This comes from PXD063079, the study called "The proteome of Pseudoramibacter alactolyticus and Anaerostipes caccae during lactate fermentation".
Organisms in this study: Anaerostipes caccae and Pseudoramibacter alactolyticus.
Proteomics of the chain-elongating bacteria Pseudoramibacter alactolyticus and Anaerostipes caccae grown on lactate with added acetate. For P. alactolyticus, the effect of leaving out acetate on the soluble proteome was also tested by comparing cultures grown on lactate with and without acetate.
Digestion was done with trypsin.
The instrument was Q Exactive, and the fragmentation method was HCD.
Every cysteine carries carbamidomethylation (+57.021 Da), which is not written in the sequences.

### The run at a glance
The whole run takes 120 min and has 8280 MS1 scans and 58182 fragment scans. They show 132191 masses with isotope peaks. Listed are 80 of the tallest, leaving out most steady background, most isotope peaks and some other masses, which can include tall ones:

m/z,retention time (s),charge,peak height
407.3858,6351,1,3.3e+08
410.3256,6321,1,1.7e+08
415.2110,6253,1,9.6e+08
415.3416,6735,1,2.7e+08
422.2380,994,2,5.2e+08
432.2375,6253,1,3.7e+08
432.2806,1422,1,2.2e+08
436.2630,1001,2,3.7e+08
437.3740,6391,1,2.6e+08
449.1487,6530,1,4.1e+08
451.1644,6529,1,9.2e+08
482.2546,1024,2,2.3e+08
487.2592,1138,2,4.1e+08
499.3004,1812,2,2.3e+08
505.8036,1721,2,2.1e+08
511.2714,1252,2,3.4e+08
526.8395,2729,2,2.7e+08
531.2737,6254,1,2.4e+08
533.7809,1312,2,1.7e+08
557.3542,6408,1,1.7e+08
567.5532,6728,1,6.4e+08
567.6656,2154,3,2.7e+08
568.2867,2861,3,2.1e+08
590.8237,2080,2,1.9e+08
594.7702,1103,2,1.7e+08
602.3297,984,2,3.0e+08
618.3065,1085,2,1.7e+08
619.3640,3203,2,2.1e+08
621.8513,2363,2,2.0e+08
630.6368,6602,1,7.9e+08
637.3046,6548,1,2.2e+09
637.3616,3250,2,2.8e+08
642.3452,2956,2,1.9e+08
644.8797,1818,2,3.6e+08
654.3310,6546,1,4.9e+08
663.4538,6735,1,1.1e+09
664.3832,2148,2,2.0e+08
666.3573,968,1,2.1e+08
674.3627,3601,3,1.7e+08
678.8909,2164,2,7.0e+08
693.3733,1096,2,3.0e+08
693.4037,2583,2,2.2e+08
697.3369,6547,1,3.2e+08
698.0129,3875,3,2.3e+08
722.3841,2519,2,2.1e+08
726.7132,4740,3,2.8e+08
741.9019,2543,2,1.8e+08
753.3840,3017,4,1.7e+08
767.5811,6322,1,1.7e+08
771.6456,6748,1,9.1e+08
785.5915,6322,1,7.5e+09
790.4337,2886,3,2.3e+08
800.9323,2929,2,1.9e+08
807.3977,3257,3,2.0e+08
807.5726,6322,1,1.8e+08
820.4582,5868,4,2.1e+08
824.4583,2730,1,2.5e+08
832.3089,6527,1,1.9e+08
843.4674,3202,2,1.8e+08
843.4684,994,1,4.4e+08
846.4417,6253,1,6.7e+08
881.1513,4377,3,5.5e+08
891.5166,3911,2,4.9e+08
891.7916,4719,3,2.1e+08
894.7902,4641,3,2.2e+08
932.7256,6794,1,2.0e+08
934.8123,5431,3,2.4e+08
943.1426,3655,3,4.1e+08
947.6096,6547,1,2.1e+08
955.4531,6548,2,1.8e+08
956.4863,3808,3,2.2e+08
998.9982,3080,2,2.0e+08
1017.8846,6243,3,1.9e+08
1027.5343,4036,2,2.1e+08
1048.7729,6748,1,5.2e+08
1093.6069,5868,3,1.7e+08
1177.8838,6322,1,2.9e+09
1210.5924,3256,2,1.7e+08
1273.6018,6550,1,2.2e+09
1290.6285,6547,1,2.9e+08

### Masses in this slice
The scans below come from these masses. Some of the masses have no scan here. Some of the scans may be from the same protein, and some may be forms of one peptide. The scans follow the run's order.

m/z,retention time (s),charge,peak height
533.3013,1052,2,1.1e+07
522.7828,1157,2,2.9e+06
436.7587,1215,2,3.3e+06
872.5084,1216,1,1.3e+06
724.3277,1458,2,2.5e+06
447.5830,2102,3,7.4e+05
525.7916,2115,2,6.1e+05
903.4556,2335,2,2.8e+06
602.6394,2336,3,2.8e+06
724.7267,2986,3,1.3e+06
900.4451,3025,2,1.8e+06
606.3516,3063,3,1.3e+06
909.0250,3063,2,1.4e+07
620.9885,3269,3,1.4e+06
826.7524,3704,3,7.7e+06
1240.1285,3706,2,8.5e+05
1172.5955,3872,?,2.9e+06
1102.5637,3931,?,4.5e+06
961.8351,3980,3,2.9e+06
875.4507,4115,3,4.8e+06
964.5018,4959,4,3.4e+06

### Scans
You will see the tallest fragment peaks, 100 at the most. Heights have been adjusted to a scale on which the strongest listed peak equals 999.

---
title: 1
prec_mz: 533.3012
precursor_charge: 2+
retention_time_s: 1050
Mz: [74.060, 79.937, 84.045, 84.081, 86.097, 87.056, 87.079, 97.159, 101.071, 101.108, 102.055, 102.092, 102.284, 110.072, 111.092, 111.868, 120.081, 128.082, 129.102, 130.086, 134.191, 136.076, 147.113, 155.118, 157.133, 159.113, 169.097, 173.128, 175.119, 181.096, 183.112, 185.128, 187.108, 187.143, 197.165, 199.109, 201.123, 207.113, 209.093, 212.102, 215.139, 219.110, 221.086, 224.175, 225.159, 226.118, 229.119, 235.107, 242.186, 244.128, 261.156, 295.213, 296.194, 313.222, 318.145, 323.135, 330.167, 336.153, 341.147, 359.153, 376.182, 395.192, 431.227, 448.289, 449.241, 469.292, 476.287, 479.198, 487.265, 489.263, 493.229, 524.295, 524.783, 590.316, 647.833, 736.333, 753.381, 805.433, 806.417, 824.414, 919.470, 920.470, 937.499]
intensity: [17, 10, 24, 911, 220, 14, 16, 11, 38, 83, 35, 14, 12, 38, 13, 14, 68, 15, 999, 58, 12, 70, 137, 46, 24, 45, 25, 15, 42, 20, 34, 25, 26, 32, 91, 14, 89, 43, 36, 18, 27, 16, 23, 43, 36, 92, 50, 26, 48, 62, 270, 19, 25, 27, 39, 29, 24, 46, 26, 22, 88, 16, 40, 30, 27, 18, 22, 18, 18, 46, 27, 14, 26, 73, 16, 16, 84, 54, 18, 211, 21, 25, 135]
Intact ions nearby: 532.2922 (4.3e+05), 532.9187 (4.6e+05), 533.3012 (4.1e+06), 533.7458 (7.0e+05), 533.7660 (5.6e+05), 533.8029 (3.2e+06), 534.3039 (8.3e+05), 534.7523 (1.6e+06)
Peak labels: 74.060 Imm-T, 84.081 Imm-K-NH3, 86.097 Imm-L/I, 87.056 Imm-N, 101.108 a1+, 129.102 y1-H2O+, 130.086 y1-NH3+, 136.076 Imm-Y, 147.113 y1+, 224.175 b2-H2O+, 225.159 b2-NH3+, 242.186 b2+, 244.128 y2-NH3+, 261.156 y2+, 295.213 b3-H2O+, 296.194 b3-NH3+, 313.222 b3+, 318.145 AYT-H2O internal, 330.167 TID internal, 336.153 AYT internal, 359.153 y3-NH3+, 376.182 y3+, 448.289 a4+, 449.241 LAYT internal, 476.287 b4+, 489.263 y4+, 493.229 YTID internal, 524.295 precursor-H2O++, 524.783 precursor-NH3++, 590.316 y5+, 753.381 y6+, 824.414 y7+, 920.470 y8-NH3+, 937.499 y8+
Hits:
- KLAYTIDNK 0.99
From: Small ribosomal subunit protein bS6 (rpsF, E6MIL1)

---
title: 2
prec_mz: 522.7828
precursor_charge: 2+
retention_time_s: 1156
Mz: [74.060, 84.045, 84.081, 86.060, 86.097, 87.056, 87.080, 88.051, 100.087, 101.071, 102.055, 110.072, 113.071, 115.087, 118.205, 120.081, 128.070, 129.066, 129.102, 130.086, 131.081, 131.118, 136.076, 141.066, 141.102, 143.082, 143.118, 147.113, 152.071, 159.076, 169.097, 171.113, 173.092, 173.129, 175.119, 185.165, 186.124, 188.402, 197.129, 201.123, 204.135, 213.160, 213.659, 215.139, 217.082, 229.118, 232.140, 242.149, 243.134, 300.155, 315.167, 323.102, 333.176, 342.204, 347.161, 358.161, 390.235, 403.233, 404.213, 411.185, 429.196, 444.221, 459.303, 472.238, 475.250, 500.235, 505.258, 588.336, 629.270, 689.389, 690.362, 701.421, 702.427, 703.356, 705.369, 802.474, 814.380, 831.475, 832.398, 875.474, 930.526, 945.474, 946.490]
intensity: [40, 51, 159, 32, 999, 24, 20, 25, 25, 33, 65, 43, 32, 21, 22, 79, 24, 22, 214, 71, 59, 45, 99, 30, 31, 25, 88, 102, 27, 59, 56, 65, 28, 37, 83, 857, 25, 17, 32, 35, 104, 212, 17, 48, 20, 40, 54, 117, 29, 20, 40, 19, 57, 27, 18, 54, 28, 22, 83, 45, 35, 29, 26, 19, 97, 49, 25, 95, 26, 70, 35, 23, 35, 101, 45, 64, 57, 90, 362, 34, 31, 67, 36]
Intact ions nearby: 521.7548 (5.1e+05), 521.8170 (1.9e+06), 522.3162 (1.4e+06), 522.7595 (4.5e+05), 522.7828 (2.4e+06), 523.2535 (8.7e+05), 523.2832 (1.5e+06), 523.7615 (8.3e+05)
Peak labels: 84.045 Imm-E-H2O, 84.081 Imm-K-NH3, 86.097 Imm-L/I, 102.055 Imm-E, 115.087 AA-CO internal, 129.102 y1-H2O+, 130.086 y1-NH3+, 143.082 AA internal, 147.113 y1+, 185.165 a2+, 186.124 y2-H2O+, 201.123 DL-CO internal, 204.135 y2+, 213.160 b2+, 215.139 IE-CO internal, 229.118 DL internal, 243.134 IE internal, 300.155 DLA internal, 315.167 y3-H2O+, 333.176 y3+, 342.204 b3+, 358.161 IED internal, 404.213 y4+, 429.196 EDLA internal, 475.250 y5+, 588.336 y6+, 703.356 y7+, 814.380 y8-H2O+, 832.398 y8+, 945.474 y9+
Hits:
- VIEDLAAEGK 0.99
From: Ferredoxin--NADP+ reductase, subunit alpha (HMP0721_2092, E6MJA7)

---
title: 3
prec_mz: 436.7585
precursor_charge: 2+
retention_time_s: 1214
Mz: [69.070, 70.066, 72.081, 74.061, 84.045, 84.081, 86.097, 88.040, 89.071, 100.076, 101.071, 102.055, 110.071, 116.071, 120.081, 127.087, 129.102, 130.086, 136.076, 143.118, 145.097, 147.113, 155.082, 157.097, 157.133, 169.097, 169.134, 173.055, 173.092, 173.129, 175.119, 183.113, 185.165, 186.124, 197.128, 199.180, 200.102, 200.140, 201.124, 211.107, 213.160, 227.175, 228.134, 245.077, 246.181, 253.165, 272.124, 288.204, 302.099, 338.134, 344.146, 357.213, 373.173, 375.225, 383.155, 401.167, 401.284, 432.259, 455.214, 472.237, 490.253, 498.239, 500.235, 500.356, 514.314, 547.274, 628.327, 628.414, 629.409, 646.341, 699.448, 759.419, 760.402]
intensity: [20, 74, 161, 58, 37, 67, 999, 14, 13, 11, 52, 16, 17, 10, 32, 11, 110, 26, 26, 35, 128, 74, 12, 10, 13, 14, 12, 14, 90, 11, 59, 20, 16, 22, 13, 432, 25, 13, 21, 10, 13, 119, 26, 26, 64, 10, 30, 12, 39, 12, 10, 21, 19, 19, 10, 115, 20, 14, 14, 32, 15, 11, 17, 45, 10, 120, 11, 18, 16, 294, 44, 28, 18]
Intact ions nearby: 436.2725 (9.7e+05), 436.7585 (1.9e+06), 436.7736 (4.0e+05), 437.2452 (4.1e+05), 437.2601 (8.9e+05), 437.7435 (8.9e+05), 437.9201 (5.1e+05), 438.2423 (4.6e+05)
Peak labels: 72.081 Imm-V, 84.045 Imm-E-H2O, 84.081 Imm-K-NH3, 86.097 Imm-L/I, 88.040 Imm-D, 102.055 Imm-E, 129.102 y1-H2O+, 130.086 y1-NH3+, 147.113 y1+, 157.097 VG internal, 173.055 GD internal, 185.165 IV-CO internal, 199.180 a2+, 213.160 IV internal, 227.175 b2+, 245.077 DE internal, 246.181 y2+, 272.124 VGD internal, 302.099 GDE internal, 344.146 DEV internal, 357.213 y3-H2O+, 375.225 y3+, 401.167 VGDE internal, 472.237 y4-H2O+, 490.253 y4+, 547.274 y5+, 628.327 y6-H2O+, 646.341 y6+, 759.419 y7+
Hits:
- LIVGDEVK 0.99
From: Ferredoxin--NADP+ reductase, subunit alpha (HMP0721_2092, E6MJA7)

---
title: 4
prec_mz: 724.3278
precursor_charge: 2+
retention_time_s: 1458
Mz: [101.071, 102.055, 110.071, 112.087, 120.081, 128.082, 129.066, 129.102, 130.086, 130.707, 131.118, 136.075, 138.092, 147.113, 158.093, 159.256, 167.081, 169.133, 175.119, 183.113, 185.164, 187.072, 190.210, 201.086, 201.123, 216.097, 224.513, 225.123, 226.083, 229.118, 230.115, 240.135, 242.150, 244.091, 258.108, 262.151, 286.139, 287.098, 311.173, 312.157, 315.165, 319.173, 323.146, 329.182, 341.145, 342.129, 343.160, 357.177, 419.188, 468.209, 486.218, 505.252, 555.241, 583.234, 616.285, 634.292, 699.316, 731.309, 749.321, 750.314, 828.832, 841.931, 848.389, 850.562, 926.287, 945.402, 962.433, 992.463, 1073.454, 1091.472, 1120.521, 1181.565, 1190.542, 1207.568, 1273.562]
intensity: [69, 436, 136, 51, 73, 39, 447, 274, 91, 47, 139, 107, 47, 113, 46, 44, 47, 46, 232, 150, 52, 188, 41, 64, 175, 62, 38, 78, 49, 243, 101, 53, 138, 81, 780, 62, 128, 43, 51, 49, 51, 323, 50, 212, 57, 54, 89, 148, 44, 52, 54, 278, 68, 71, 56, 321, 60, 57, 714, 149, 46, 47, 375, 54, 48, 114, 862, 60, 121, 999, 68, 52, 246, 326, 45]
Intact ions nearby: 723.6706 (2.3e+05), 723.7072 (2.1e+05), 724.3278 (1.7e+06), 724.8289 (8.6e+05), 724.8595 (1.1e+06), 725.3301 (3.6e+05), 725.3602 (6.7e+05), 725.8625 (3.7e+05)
Peak labels: 101.071 a2+, 102.055 Imm-E, 112.087 Imm-R-NH3, 129.066 b2+, 158.093 y1-NH3+, 175.119 y1+, 187.072 GE internal, 201.123 EV-CO internal, 216.097 EN-CO internal, 226.083 EN-H2O internal, 229.118 EV internal, 230.115 a3+, 244.091 EN internal, 258.108 b3+, 262.151 y2+, 286.139 GEV internal, 319.173 y3+, 329.182 a4+, 343.160 VEN internal, 357.177 b4+, 468.209 b5-H2O+, 486.218 b5+, 505.252 y4+, 583.234 b6-NH3+, 616.285 y5-H2O+, 634.292 y5+, 731.309 y6-H2O+, 749.321 y6+, 848.389 y7+, 945.402 y8-NH3+, 962.433 y8+, 1073.454 y9-H2O+, 1091.472 y9+, 1190.542 y10+
Hits:
- AGEVENVDEWGSR 0.99
From: Small ribosomal subunit protein bS6 (rpsF, E6MIL1)

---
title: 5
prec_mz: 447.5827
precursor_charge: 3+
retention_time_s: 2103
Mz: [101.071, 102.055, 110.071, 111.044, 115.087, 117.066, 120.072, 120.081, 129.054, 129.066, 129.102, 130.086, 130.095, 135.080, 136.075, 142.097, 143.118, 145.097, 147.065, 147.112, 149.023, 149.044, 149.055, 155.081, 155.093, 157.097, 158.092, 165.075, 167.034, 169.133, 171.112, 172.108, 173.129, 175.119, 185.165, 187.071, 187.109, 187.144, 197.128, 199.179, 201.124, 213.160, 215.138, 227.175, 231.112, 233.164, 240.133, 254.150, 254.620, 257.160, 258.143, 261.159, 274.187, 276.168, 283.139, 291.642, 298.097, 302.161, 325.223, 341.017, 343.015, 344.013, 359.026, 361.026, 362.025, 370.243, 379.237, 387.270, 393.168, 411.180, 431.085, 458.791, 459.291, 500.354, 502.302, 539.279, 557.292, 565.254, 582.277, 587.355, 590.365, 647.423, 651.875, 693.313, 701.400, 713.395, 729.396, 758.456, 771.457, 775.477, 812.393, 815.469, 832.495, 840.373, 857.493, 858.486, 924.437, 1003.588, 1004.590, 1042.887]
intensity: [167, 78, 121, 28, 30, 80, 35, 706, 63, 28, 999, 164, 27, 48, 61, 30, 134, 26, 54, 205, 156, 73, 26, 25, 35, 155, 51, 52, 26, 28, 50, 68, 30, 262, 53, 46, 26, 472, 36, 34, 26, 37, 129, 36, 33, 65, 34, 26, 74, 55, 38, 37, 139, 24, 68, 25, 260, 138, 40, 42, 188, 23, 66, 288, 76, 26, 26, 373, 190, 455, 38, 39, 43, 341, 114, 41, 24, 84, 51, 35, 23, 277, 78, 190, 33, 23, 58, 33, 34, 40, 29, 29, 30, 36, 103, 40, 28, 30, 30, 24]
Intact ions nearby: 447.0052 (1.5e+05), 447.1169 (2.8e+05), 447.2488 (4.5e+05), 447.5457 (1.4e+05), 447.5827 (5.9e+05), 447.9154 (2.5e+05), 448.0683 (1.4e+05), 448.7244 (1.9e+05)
Peak labels: 101.071 Imm-Q, 110.071 Imm-H, 120.081 Imm-F, 158.092 y1-NH3+, 175.119 y1+, 254.620 b4++, 257.160 y2-NH3+, 274.187 y2+, 283.139 PGQ internal, 298.097 b2+, 370.243 y3-NH3+, 387.270 y3+, 393.168 b3-H2O+, 411.180 b3+, 500.354 y4+, 502.302 QFLI internal, 565.254 b5+, 647.423 y5+, 693.313 b6+, 758.456 y6-NH3+, 775.477 y6+, 815.469 y7-NH3+, 832.495 y7+, 840.373 b7+
Hits:
- HCLPGQFLIVR selected as M+1 0.99
From: Ferredoxin--NADP+ reductase, subunit alpha (HMP0721_2092, E6MJA7)

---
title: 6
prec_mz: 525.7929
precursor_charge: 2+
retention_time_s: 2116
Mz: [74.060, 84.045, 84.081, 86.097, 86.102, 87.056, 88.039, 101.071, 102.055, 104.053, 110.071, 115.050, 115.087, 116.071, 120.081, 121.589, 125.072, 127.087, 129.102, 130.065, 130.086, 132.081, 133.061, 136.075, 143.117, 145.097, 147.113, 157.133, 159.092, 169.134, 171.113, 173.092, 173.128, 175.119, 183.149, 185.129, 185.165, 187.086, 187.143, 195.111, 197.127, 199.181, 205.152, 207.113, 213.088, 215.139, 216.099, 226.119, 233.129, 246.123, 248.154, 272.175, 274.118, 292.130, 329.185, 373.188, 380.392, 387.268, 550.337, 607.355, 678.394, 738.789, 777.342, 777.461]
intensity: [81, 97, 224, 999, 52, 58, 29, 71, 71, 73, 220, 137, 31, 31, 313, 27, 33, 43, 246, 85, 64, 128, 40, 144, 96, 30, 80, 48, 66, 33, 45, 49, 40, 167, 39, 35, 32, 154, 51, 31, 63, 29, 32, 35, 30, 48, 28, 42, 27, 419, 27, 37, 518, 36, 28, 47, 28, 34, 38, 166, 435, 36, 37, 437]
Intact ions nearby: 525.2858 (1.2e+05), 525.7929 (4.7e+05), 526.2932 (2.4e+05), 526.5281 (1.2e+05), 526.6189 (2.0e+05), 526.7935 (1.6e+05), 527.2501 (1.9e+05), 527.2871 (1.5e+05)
Peak labels: 86.097 Imm-L/I, 136.075 Imm-Y, 143.117 VA-CO internal, 159.092 Imm-W, 171.113 VA internal, 175.119 y1+, 246.123 a2+, 274.118 b2+, 292.130 AGY internal, 373.188 b3+, 387.268 y3+, 550.337 y4+, 607.355 y5+, 678.394 y6+, 777.461 y7+
Hits:
- SWVAGYIVR 0.99
From: Carbamoyl phosphate synthase small chain (carA, E6MJV1)

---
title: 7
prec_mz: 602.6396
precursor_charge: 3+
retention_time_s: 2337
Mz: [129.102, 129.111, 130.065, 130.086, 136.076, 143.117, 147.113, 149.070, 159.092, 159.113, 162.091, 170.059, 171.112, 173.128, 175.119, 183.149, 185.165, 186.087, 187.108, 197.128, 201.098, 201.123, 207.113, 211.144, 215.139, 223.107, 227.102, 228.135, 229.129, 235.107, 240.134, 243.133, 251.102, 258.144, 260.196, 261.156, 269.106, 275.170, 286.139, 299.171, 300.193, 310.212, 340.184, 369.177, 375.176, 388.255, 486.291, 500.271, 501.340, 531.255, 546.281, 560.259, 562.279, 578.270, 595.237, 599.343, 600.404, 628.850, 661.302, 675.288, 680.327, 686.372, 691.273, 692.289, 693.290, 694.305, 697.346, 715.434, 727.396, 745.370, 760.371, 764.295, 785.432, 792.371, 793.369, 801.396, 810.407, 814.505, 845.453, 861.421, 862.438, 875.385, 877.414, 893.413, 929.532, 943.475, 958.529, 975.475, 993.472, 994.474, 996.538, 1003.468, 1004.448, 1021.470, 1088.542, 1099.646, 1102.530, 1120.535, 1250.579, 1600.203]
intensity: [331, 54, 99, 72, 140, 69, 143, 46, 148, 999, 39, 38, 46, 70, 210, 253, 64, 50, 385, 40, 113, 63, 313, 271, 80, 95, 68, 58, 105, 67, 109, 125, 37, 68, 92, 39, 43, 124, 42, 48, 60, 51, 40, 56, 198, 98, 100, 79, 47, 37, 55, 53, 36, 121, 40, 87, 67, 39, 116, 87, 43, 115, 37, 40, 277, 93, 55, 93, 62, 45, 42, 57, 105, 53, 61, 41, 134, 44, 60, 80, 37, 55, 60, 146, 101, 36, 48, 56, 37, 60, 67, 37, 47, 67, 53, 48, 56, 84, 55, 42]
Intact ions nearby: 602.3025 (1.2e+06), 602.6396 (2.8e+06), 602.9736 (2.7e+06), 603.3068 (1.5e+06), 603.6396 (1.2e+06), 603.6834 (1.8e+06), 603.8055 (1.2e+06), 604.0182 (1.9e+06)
Peak labels: 129.102 y1-H2O+, 130.086 y1-NH3+, 147.113 y1+, 159.092 Imm-W, 201.123 y2-NH3+, 258.144 y3-NH3+, 275.170 y3+, 388.255 y4+, 501.340 y5+, 600.404 y6+, 715.434 y7+, 764.295 b6+, 810.407 y15++, 814.505 y8+, 929.532 y9+, 1099.646 y11+
Hits:
- WMHDHGIDVDVIIGAK 0.90
From: Ferredoxin--NADP+ reductase, subunit alpha (HMP0721_2092, E6MJA7)

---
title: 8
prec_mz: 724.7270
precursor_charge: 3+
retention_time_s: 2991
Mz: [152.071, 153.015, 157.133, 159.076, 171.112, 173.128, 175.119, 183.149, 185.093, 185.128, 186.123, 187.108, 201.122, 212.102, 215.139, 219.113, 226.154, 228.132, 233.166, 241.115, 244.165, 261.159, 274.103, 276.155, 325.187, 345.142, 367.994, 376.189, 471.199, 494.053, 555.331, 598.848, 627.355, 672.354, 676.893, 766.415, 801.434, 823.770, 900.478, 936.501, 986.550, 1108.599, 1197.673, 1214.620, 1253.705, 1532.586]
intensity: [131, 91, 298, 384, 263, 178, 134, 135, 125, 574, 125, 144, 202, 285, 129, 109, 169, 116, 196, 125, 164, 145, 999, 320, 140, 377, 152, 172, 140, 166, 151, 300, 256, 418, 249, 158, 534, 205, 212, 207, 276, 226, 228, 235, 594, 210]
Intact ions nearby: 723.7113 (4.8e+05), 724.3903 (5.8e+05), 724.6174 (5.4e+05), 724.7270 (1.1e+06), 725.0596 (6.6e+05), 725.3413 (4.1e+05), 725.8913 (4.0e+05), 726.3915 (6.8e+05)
Peak labels: 159.076 b2+, 274.103 b3+, 276.155 y2+, 325.187 GPLG internal, 345.142 b4+, 376.189 FLD internal, 598.848 y11++, 627.355 y12++, 676.893 y13++, 801.434 y7+, 986.550 y9+, 1253.705 y12+
Hits:
- TGDAFLDVVGPLGKPSELVEK selected as M+1 0.90
From: Ferredoxin--NADP+ reductase, subunit alpha (HMP0721_2092, E6MJA7)

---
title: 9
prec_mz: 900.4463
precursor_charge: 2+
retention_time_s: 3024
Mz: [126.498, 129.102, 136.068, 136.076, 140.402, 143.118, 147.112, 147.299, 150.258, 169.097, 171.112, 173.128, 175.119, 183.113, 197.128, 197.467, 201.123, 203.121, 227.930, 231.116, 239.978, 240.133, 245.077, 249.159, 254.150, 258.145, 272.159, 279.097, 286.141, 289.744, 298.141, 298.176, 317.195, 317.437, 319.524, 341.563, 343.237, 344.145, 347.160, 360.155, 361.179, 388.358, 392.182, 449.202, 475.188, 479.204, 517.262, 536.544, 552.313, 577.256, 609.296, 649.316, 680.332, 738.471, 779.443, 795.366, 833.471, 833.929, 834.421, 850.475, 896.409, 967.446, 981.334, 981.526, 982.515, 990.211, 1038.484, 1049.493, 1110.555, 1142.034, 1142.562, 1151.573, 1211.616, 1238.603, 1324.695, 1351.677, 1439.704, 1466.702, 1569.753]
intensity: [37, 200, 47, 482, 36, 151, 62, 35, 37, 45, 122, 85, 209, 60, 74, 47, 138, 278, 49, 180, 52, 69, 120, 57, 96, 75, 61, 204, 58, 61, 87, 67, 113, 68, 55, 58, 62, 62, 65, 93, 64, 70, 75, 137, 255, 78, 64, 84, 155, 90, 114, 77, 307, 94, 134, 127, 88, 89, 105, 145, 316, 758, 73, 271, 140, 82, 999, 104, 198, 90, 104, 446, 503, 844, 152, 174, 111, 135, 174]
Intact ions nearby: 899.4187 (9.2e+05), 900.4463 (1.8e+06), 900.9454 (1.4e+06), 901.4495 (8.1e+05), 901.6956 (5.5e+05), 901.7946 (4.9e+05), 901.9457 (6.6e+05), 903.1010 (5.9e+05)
Peak labels: 136.076 Imm-Y, 143.118 a2+, 171.112 b2+, 173.128 LS-CO internal, 175.119 y1+, 183.113 LS-H2O internal, 201.123 LS internal, 254.150 SLA-H2O internal, 272.159 SLA internal, 279.097 YD internal, 317.195 y3+, 392.182 LYD internal, 449.202 b4+, 609.296 y5+, 649.316 b6+, 680.332 y6+, 795.366 y7+, 896.409 y8+, 967.446 y9+, 1038.484 y10+, 1151.573 y11+, 1238.603 y12+, 1351.677 y13+, 1466.702 y14+
Hits:
- GLYDLSLAATDAYEAAR 0.99
From: Cysteine desulfurase (sufS, E6MIJ8)

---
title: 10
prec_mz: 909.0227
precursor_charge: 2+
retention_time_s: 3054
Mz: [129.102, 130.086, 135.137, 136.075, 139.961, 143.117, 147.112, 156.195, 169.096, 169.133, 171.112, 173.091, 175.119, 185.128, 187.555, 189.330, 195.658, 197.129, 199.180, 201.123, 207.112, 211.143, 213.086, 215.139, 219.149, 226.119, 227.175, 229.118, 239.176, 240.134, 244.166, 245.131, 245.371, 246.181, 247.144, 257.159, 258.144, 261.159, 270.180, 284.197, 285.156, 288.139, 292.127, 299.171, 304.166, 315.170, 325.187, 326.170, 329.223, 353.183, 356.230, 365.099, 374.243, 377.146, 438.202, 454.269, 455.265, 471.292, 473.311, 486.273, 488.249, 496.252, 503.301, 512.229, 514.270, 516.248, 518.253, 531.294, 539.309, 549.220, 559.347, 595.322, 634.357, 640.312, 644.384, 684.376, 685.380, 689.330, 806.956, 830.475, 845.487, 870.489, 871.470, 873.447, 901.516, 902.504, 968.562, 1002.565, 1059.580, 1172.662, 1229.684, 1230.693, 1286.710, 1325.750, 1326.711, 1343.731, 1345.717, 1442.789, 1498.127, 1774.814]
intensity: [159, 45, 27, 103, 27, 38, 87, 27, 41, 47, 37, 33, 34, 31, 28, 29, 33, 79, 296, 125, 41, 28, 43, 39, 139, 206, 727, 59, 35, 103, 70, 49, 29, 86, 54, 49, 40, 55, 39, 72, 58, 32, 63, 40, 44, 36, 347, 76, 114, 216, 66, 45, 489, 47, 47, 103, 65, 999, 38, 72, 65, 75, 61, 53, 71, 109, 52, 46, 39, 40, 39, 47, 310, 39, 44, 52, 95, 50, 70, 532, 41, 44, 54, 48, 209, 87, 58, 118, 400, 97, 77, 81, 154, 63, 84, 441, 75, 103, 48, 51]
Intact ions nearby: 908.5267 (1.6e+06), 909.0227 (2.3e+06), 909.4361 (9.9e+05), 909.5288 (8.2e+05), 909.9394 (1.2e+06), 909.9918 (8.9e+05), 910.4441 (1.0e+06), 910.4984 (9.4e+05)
Peak labels: 129.102 y1-H2O+, 130.086 y1-NH3+, 136.075 Imm-Y, 143.117 GL-CO internal, 147.112 y1+, 169.096 AP internal, 169.133 PV-CO internal, 171.112 GL internal, 173.091 TA internal, 197.129 PV internal, 199.180 a2+, 219.149 FV-CO internal, 226.119 PQ internal, 227.175 b2+, 246.181 y2+, 247.144 FV internal, 261.159 LF internal, 285.156 GGGL internal, 304.166 FVG internal, 325.187 PQV internal, 356.230 b3-H2O+, 374.243 b3+, 454.269 y4-NH3+, 471.292 y4+, 473.311 b4+, 488.249 VYPQ internal, 634.357 y5+, 684.376 PVYPQV internal, 685.380 PVYPQV internal M+1, 830.475 y7+, 901.516 y8+, 968.562 b11-H2O+, 1002.565 y9+, 1059.580 y10+, 1172.662 y11+, 1229.684 y12+, 1230.693 y12+ M+1, 1286.710 y13+, 1326.711 y14-NH3+, 1343.731 y14+, 1442.789 b15+
Hits:
- LLFVGGGLGTAPVYPQVK selected as M+1 0.99
From: Ferredoxin--NADP+ reductase, subunit alpha (HMP0721_2092, E6MJA7)

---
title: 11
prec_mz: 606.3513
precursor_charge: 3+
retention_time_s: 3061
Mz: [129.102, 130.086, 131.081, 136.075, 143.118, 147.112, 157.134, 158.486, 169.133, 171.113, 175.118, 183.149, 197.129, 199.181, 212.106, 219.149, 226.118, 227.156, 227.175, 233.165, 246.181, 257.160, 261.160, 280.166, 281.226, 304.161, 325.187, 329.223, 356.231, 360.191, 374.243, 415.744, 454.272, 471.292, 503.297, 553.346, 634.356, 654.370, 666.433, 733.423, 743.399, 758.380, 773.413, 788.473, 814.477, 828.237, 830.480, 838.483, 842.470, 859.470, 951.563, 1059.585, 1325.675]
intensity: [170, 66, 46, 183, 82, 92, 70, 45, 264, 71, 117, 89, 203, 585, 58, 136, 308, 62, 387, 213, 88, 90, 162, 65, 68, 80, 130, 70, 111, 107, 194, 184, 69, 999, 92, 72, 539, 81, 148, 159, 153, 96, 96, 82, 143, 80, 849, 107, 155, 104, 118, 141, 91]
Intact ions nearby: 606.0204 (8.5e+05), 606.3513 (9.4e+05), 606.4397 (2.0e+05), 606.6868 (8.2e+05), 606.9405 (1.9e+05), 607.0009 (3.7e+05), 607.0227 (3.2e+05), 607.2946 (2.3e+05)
Peak labels: 129.102 y1-H2O+, 130.086 y1-NH3+, 136.075 Imm-Y, 143.118 GL-CO internal, 147.112 y1+, 169.133 PV-CO internal, 171.113 GL internal, 197.129 PV internal, 199.181 a2+, 226.118 PQ internal, 227.175 b2+, 233.165 LF-CO internal, 246.181 y2+, 261.160 LF internal, 325.187 PQV internal, 356.231 b3-H2O+, 360.191 PVY internal, 374.243 b3+, 415.744 y7++, 471.292 y4+, 634.356 y5+, 733.423 y6+, 814.477 b9+, 830.480 y7+, 1059.585 y10+
Hits:
- LLFVGGGLGTAPVYPQVK selected as M+1 0.99
From: Ferredoxin--NADP+ reductase, subunit alpha (HMP0721_2092, E6MJA7)

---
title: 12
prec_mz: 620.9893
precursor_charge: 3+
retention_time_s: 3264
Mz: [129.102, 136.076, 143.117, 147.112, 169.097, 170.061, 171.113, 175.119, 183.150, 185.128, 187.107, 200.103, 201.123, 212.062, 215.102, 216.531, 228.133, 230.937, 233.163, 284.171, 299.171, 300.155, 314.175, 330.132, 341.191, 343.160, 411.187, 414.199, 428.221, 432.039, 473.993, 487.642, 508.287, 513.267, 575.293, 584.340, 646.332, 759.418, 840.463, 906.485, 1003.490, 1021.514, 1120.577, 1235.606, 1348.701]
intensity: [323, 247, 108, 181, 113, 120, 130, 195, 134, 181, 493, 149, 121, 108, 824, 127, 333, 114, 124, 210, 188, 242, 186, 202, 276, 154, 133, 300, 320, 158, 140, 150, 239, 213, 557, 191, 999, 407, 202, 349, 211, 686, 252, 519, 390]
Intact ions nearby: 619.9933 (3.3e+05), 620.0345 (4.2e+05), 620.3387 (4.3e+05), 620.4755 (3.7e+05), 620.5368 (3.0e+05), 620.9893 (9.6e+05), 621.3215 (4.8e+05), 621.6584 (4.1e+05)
Peak labels: 129.102 y1-H2O+, 147.112 y1+, 185.128 AL internal, 187.107 a2+, 200.103 QA internal, 215.102 b2+, 228.133 VQ internal, 284.171 y2+, 299.171 VQA internal, 300.155 ALD internal, 314.175 b3+, 330.132 DVD internal, 341.191 y3+, 343.160 DVQ internal, 414.199 DVQA internal, 428.221 y4+, 513.267 b5+, 575.293 y5+, 646.332 y6+, 759.418 y7+, 906.485 y8+, 1003.490 y9-H2O+, 1021.514 y9+, 1120.577 y10+, 1235.606 y11+, 1348.701 y12+
Hits:
- VDVQALDVDFLAFSGHK 0.99
From: Cysteine desulfurase (sufS, E6MIJ8)

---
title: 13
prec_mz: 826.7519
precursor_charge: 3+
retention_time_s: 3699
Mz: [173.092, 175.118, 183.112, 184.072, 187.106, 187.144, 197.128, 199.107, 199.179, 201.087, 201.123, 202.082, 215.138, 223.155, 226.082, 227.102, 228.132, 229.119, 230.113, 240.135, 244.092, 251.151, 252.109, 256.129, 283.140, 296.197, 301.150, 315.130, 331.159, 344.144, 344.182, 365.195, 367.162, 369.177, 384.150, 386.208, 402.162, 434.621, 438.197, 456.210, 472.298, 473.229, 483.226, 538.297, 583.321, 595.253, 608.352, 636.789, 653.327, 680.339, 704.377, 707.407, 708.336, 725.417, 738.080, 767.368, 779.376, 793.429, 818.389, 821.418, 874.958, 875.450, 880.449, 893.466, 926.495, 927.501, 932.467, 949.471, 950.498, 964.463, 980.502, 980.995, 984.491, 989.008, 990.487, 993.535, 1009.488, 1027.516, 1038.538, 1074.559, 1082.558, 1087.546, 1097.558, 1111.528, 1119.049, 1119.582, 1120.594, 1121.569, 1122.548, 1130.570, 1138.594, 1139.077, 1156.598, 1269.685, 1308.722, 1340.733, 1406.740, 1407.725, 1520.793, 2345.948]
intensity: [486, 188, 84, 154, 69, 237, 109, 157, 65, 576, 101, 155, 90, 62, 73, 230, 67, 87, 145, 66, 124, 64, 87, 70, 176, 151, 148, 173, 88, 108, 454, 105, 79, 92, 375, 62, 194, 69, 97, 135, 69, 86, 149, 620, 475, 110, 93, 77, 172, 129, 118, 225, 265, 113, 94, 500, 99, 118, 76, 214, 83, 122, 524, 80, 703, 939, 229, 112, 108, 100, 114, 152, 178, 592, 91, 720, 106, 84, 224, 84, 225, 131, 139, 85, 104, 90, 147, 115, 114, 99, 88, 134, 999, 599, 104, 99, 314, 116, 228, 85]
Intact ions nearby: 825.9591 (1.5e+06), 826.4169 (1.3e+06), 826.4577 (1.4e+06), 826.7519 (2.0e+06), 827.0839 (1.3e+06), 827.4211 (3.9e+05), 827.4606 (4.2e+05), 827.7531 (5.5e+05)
Peak labels: 173.092 a2+, 175.118 y1+, 184.072 NS-H2O internal, 187.106 SV internal, 201.087 b2+, 201.123 LD-CO internal, 202.082 NS internal, 223.155 HL-CO internal, 226.082 EN-H2O internal, 228.132 LN internal, 229.119 LD internal, 244.092 EN internal, 251.151 HL internal, 252.109 NH internal, 283.140 NSV-H2O internal, 301.150 NSV internal, 315.130 b3+, 344.144 LDD internal, 365.195 LNH internal, 384.150 b4-H2O+, 402.162 b4+, 483.226 b5-H2O+, 538.297 y4+, 653.327 y5+, 767.368 y6+, 874.958 y14++, 880.449 y7+, 932.467 y15++, 980.502 y16-NH3++, 980.995 y16-NH3++ M+1, 989.008 y16++, 993.535 y8+, 1038.538 y17++, 1130.570 y19-NH3++, 1138.594 y9-H2O+, 1139.077 y19++, 1156.598 y9+, 1269.685 y10+, 1406.740 y11+, 1520.793 y12+
Hits:
- AENSVLDDLNHLYLINDSYIR selected as M+1 0.99
From: Small ribosomal subunit protein bS6 (rpsF, E6MIL1)

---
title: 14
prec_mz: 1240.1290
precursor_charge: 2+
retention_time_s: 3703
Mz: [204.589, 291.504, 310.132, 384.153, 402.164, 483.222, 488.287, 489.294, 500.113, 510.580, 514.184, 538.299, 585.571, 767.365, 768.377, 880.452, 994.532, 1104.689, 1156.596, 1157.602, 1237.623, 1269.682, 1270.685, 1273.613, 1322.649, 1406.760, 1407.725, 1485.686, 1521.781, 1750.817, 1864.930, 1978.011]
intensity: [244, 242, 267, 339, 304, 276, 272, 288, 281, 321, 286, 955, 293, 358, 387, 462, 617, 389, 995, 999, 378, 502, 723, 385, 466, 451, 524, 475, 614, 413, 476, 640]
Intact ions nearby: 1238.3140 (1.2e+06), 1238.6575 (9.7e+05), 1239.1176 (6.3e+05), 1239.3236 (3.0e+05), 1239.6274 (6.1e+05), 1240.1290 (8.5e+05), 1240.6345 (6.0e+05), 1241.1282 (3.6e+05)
Peak labels: 384.153 b4-H2O+, 402.164 b4+, 483.222 b5-H2O+, 538.299 y4+, 767.365 y6+, 880.452 y7+, 1156.596 y9+, 1157.602 y9+ M+1, 1269.682 y10+, 1270.685 y10+ M+1, 1406.760 y11+, 1485.686 b13+, 1521.781 y12+, 1864.930 y15+, 1978.011 y16+
Hits:
- AENSVLDDLN[+0.9840]HLYLINDSYIR selected as M+1 0.90
From: Small ribosomal subunit protein bS6 (rpsF, E6MIL1)

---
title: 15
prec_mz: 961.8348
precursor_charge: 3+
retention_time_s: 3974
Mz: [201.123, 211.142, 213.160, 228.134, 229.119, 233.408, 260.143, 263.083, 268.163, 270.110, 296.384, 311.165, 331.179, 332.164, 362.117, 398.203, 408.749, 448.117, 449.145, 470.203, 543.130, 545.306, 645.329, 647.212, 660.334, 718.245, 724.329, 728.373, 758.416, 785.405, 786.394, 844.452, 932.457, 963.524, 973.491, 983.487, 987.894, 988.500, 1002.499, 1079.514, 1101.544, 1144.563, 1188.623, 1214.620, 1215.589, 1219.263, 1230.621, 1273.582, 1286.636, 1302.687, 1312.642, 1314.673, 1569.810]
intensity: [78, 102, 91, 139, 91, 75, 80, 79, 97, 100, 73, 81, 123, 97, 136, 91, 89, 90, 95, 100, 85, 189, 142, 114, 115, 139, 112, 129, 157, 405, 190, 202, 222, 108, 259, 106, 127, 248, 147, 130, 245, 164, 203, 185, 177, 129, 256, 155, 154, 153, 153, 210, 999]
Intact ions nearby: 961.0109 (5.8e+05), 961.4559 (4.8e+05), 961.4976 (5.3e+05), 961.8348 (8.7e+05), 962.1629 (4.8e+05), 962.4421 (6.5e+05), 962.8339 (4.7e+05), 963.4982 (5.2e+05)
Peak labels: 260.143 b2+, 331.179 b3+, 545.306 y5+, 660.334 y6+, 724.329 b6+, 728.373 y13-NH3++, 785.405 y14++, 844.452 y8+, 973.491 y9+, 1230.621 y11+, 1569.810 y14+
Hits:
- MKAYETMFVLVPELEKEAIDAEVAR selected as M+1 0.90
From: Small ribosomal subunit protein bS6 (rpsF, E6MIL1)

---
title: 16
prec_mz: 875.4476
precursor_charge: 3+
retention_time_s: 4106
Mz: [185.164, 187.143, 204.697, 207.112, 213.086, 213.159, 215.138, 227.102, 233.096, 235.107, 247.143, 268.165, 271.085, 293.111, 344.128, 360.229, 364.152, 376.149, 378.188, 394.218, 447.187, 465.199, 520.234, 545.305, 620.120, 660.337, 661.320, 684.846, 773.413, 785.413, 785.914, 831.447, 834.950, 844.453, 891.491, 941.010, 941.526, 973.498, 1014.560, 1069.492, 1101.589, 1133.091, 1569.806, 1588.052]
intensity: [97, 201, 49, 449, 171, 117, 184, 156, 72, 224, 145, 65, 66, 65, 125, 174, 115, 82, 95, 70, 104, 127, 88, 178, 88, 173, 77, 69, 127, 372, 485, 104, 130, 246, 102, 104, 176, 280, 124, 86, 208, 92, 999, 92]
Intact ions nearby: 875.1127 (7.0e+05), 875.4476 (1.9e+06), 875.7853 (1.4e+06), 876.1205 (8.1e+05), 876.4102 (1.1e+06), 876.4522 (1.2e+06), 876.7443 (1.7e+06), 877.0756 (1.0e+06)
Peak labels: 185.164 VL-CO internal, 207.112 a2+, 213.159 VL internal, 227.102 PE internal, 233.096 TM internal, 235.107 b2+, 247.143 FV internal, 293.111 YE internal, 360.229 FVL internal, 364.152 b3+, 378.188 MFV internal, 447.187 b4-H2O+, 465.199 b4+, 545.305 y5+, 660.337 y6+, 773.413 y7+, 785.413 y14++, 785.914 y14++ M+1, 834.950 y15++, 844.453 y8+, 891.491 y16++, 941.010 y17++, 973.498 y9+, 1014.560 y18++, 1101.589 y10+, 1569.806 y14+
Hits:
- AYETMFVLVPELEKEAIDAEVAR selected as M+1 0.99
From: Small ribosomal subunit protein bS6 (rpsF, E6MIL1)

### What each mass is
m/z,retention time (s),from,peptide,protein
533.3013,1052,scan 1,KLAYTIDNK,rpsF
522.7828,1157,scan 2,VIEDLAAEGK,"Ferredoxin--NADP+ reductase, subunit alpha (E6MJA7)"
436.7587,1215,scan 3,LIVGDEVK,"Ferredoxin--NADP+ reductase, subunit alpha (E6MJA7)"
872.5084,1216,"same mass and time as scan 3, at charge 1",LIVGDEVK,"Ferredoxin--NADP+ reductase, subunit alpha (E6MJA7)"
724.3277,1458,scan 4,AGEVENVDEWGSR,rpsF
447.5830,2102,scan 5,HCLPGQFLIVR selected as M+1,"Ferredoxin--NADP+ reductase, subunit alpha (E6MJA7)"
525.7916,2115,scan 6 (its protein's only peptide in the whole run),SWVAGYIVR,carA (rests on one peptide)
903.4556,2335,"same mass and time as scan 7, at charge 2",WMHDHGIDVDVIIGAK,"Ferredoxin--NADP+ reductase, subunit alpha (E6MJA7)"
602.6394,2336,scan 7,WMHDHGIDVDVIIGAK,"Ferredoxin--NADP+ reductase, subunit alpha (E6MJA7)"
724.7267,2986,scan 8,TGDAFLDVVGPLGKPSELVEK selected as M+1,"Ferredoxin--NADP+ reductase, subunit alpha (E6MJA7)"
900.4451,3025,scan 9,GLYDLSLAATDAYEAAR,sufS
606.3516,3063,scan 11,LLFVGGGLGTAPVYPQVK selected as M+1,"Ferredoxin--NADP+ reductase, subunit alpha (E6MJA7)"
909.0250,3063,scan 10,LLFVGGGLGTAPVYPQVK selected as M+1,"Ferredoxin--NADP+ reductase, subunit alpha (E6MJA7)"
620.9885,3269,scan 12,VDVQALDVDFLAFSGHK,sufS
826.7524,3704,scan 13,AENSVLDDLNHLYLINDSYIR selected as M+1,rpsF
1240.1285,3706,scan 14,AENSVLDDLN[+0.9840]HLYLINDSYIR selected as M+1,rpsF
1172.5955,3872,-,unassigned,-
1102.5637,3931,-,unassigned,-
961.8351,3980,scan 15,MKAYETMFVLVPELEKEAIDAEVAR selected as M+1,rpsF
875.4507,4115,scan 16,AYETMFVLVPELEKEAIDAEVAR selected as M+1,rpsF
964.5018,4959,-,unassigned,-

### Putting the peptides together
- Scans 1, 4, 13, 14, 15 and 16: 5 peptides of Small ribosomal subunit protein bS6 (rpsF, E6MIL1). These scans cover residues 1-25, 33-54 and 67-87 of its 95 residues.
- Scans 2, 3, 5, 7, 8, 10 and 11: 6 peptides of Ferredoxin--NADP+ reductase, subunit alpha (HMP0721_2092, E6MJA7). These scans cover residues 27-37, 78-98, 108-141, 177-186 and 234-241 of its 295 residues.
- Scans 9 and 12: 2 peptides of Cysteine desulfurase (sufS, E6MIJ8). These scans cover residues 57-73 and 210-226 of its 411 residues.